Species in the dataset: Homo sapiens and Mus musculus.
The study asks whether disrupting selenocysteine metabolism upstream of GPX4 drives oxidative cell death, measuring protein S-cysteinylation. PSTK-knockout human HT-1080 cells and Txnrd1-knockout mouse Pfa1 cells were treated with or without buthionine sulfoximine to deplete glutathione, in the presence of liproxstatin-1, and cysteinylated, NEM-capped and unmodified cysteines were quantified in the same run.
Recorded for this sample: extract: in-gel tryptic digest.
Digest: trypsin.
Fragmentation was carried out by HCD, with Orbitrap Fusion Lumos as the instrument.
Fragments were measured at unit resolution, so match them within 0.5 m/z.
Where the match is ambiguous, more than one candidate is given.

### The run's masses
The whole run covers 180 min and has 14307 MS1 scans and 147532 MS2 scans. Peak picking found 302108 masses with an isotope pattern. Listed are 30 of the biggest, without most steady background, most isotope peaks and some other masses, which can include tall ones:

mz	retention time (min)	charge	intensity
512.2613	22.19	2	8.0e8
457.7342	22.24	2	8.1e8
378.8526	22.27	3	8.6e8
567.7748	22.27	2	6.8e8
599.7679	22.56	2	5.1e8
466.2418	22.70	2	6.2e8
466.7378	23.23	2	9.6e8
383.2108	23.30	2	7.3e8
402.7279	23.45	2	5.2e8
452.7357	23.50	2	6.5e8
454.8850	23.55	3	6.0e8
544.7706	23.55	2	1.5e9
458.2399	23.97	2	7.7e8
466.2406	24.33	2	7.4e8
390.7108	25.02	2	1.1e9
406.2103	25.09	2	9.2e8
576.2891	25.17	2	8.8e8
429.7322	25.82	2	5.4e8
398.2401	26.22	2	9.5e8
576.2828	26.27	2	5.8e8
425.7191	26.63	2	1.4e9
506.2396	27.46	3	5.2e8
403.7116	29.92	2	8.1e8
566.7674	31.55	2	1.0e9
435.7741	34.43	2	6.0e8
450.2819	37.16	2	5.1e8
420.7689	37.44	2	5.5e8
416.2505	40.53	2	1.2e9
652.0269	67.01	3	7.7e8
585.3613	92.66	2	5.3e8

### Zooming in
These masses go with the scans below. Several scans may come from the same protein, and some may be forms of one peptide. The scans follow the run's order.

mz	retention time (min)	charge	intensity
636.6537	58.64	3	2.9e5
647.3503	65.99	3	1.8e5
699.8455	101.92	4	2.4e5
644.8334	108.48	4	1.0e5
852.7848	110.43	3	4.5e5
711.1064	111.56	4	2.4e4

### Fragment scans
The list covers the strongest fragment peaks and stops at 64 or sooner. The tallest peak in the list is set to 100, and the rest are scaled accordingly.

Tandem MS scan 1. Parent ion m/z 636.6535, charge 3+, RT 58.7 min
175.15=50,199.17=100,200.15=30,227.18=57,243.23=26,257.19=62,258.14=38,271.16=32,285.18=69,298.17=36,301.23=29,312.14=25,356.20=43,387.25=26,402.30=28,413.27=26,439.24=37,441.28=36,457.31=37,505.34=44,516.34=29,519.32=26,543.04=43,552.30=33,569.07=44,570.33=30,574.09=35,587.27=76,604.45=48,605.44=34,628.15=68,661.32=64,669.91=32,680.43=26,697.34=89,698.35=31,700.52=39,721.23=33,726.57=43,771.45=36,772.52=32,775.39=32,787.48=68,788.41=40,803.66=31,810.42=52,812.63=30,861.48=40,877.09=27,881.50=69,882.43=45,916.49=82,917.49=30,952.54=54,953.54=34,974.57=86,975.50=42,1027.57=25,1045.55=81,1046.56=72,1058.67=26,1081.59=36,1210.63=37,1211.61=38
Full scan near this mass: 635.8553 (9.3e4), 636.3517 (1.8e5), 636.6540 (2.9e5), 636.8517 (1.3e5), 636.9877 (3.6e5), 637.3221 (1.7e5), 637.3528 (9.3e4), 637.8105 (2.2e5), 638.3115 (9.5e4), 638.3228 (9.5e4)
What each peak is: 175.15: y1 | 312.14: y2 | 441.28: y3 | 697.34: y5 | 810.42: y6 | 881.50: y7 | 952.54: y8 | 1081.59: y9 | 1210.63: y10 | 669.91: y11++ | 726.57: y12++ | 812.63: y14++ | 877.09: y15++ | 285.18: b2 | 356.20: b3 | 457.31: b4 | 570.33: b5 | 1027.57: b9 | 1211.61: b11 | 439.24: b4-H2O | 257.19: a2 | 552.30: b5-H2O or y4-NH3 | 680.43: b6-H2O or y5-NH3 | 882.43: y7 iso1 | 953.54: y8 iso1
Candidate sequences:
1) [Acetyl]-LEATLQEEAAIQQEHR | highly likely, 90%
Protein: Mitochondrial proton/calcium exchanger protein (LETM1, O95202, Homo sapiens)

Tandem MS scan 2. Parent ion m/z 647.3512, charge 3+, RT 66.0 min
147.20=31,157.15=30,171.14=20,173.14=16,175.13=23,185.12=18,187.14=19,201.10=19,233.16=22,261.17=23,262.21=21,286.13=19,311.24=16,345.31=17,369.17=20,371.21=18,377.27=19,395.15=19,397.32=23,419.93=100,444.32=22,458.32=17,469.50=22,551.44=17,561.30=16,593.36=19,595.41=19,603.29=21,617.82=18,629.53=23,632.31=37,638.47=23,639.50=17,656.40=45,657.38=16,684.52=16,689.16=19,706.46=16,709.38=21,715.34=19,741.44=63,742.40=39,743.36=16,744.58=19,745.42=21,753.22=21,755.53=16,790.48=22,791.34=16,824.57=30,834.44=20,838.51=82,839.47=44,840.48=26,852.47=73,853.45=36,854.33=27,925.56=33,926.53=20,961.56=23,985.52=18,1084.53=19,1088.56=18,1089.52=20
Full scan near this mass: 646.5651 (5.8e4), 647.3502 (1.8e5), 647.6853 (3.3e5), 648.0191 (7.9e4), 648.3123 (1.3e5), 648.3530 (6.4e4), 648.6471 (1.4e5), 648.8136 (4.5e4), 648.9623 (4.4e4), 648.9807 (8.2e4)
What each peak is: 147.20: y1 | 345.31: y3 | 173.14: y3++ | 444.32: y4 | 741.44: y7 | 371.21: y7++ | 838.51: y8 | 419.93: y8++ | 925.56: y9 | 1088.56: y10 | 171.14: b1 | 656.40: b6 | 377.27: b7++ | 852.47: b8 | 684.52: b13++ | 834.44: b8-H2O | 1084.53: b10-H2O | 657.38: b6 iso1 | 742.40: y7 iso1 | 839.47: y8 iso1 | 853.45: b8 iso1 | 926.53: y9 iso1
Candidate sequences:
1) [Acetyl]-KLEEGGPVYSPPAEVVVK | highly likely, 85%
2) anything else | less likely, 15%
Protein: Mitochondrial proton/calcium exchanger protein (LETM1, O95202, Homo sapiens)

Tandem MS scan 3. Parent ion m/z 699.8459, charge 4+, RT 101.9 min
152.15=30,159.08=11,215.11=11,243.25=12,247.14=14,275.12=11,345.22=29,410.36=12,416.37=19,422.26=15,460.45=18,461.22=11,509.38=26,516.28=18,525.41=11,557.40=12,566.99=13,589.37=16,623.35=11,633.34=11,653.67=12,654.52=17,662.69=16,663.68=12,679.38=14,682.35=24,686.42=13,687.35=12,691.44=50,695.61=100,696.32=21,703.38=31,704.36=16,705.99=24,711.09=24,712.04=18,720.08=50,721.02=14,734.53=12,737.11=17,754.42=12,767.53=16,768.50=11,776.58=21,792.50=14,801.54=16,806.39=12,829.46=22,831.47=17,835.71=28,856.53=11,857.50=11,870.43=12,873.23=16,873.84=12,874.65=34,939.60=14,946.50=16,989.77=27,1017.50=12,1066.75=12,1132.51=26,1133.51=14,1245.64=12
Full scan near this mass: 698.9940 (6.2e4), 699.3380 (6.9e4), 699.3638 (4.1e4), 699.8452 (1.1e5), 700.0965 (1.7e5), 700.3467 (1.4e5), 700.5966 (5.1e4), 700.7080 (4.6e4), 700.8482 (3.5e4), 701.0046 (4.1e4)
What each peak is: 345.22: y3 | 589.37: y5 | 703.38: y6 | 831.47: y7 | 946.50: y8 | 1017.50: y9 | 509.38: y9++ | 1132.51: y10 | 566.99: y10++ | 1245.64: y11 | 623.35: y11++ | 874.65: y15++ | 989.77: y17++ | 705.99: y18+++ | 835.71: y21+++ | 422.26: b3 | 682.35: b5 | 410.36: b6++ | 525.41: b8++ | 720.08: b11++ | 776.58: b12++ | 215.11: y2-NH3 | 275.12: b2-H2O | 711.09: b11-H2O++ | 767.53: b12-H2O++ | 152.15: a1 | 695.61: p-H2O++++ | 704.36: y6 iso1 | 1133.51: y10 iso1
Candidate sequences:
1) [Acetyl]-HLEIFHTEFQNLLDADKNEDLGR | highly likely, 85%
2) anything else | less likely, 15%
Protein: Cullin-1 (CUL1, Q13616, Homo sapiens)

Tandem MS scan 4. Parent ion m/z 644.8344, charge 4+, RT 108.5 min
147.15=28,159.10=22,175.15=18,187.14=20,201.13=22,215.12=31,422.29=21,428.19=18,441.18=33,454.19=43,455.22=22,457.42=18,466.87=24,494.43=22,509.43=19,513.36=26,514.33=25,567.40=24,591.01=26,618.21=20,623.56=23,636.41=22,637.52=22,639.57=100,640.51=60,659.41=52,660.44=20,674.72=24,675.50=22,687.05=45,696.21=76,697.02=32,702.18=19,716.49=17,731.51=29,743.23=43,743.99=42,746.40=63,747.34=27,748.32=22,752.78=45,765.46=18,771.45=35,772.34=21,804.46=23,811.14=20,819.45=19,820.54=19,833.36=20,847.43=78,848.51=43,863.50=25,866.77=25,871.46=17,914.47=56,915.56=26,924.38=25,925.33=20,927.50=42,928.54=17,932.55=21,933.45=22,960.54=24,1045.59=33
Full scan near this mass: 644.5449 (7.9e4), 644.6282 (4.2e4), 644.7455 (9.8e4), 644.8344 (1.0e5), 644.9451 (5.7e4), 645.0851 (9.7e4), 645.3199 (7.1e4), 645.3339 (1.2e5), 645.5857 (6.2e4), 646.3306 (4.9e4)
What each peak is: 175.15: y1 | 659.41: y6 | 746.40: y7 | 847.43: y8 | 960.54: y9 | 804.46: b7 | 932.55: b8 | 466.87: b8++ | 1045.59: b9 | 702.18: b11++ | 752.78: b12++ | 914.47: b8-H2O | 660.44: y6 iso1 | 747.34: y7 iso1 | 848.51: y8 iso1 | 915.56: b8-H2O iso1
Candidate sequences:
1) IPQSHIQQIC[Nethylmaleimide]ETILTSGENLAR | almost certain, 99%
Protein: Glutathione S-transferase LANCL1 (LANCL1, O43813, Homo sapiens)

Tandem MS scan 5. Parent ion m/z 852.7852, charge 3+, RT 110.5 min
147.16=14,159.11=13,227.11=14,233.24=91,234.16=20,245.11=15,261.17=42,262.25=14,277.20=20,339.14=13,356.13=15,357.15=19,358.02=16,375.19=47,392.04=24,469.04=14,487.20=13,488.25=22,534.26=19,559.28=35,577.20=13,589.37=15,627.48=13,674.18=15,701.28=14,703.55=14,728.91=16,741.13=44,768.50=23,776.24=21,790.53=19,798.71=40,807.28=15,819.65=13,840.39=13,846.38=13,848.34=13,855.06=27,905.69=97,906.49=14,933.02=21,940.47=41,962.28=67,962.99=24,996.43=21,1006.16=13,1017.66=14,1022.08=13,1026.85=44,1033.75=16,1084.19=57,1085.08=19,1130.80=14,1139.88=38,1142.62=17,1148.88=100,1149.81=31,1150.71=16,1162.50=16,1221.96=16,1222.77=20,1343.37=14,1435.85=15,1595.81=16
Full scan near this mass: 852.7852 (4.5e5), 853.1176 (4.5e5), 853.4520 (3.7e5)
What each peak is: 147.16: y1 | 375.19: y2 | 488.25: y3 | 559.28: y4 | 996.43: y8 | 627.48: y10++ | 741.13: y12++ | 1595.81: y13 | 798.71: y13++ | 855.06: y14++ | 905.69: y15++ | 962.28: y16++ | 1026.85: y17++ | 1084.19: y18++ | 1148.88: y19++ | 1221.96: y20++ | 261.17: b2 | 848.34: b7 | 357.15: y2-H2O | 1017.66: y17-H2O++ | 487.20: b4-H2O | 233.24: a2
Candidate sequences:
1) LFEDELTLDNLTRPQLVALC[Nethylmaleimide]K | almost certain, 99%
Protein: Mitochondrial proton/calcium exchanger protein (LETM1, O95202, Homo sapiens)

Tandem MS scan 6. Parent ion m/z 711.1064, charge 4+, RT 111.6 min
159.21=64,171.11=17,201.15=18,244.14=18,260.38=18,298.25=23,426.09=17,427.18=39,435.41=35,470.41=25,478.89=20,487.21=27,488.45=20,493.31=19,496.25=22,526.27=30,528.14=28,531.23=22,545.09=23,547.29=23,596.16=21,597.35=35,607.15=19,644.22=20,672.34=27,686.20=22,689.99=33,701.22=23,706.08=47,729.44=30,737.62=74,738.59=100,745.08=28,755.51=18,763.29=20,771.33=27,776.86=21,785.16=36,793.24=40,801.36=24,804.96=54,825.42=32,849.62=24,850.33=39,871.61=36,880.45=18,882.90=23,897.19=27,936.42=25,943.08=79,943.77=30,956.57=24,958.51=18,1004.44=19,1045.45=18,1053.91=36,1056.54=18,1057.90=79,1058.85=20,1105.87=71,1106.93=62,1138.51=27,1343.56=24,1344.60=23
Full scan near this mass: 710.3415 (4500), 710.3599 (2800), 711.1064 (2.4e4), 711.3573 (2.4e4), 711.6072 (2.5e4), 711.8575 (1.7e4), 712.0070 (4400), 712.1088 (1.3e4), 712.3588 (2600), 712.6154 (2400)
What each peak is: 956.57: y8 | 478.89: y8++ | 547.29: y9++ | 1343.56: y11 | 793.24: y13++ | 850.33: y14++ | 943.08: y15++ | 1105.87: y17++ | 737.62: y17+++ | 771.33: y18+++ | 531.23: b5 | 943.77: b15++ | 427.18: b4-NH3 | 244.14: b2 or y2-H2O | 672.34: y11++ or y5-NH3 | 159.21: imm W | 1344.60: y11 iso1
Candidate sequences:
1) QDVTSTPC[Nethylmaleimide]WIEIHLHGPLQWLDK | highly likely, 90%
Protein: Mothers against decapentaplegic homolog 5 (SMAD5, Q99717, Homo sapiens) (or a close relative)

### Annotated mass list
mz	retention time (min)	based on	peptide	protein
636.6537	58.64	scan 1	[Acetyl]-LEATLQEEAAIQQEHR	LETM1
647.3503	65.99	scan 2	[Acetyl]-KLEEGGPVYSPPAEVVVK	LETM1
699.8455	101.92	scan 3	[Acetyl]-HLEIFHTEFQNLLDADKNEDLGR	CUL1
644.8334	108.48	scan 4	IPQSHIQQIC[Nethylmaleimide]ETILTSGENLAR	LANCL1
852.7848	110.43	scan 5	LFEDELTLDNLTRPQLVALC[Nethylmaleimide]K	LETM1
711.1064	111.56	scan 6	QDVTSTPC[Nethylmaleimide]WIEIHLHGPLQWLDK	SMAD5 (or a close relative)

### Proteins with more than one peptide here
- Scans 1, 2 and 5: 3 peptides of Mitochondrial proton/calcium exchanger protein (LETM1, O95202, Homo sapiens). These scans cover residues 133-150, 311-331 and 466-481 of its 739 residues.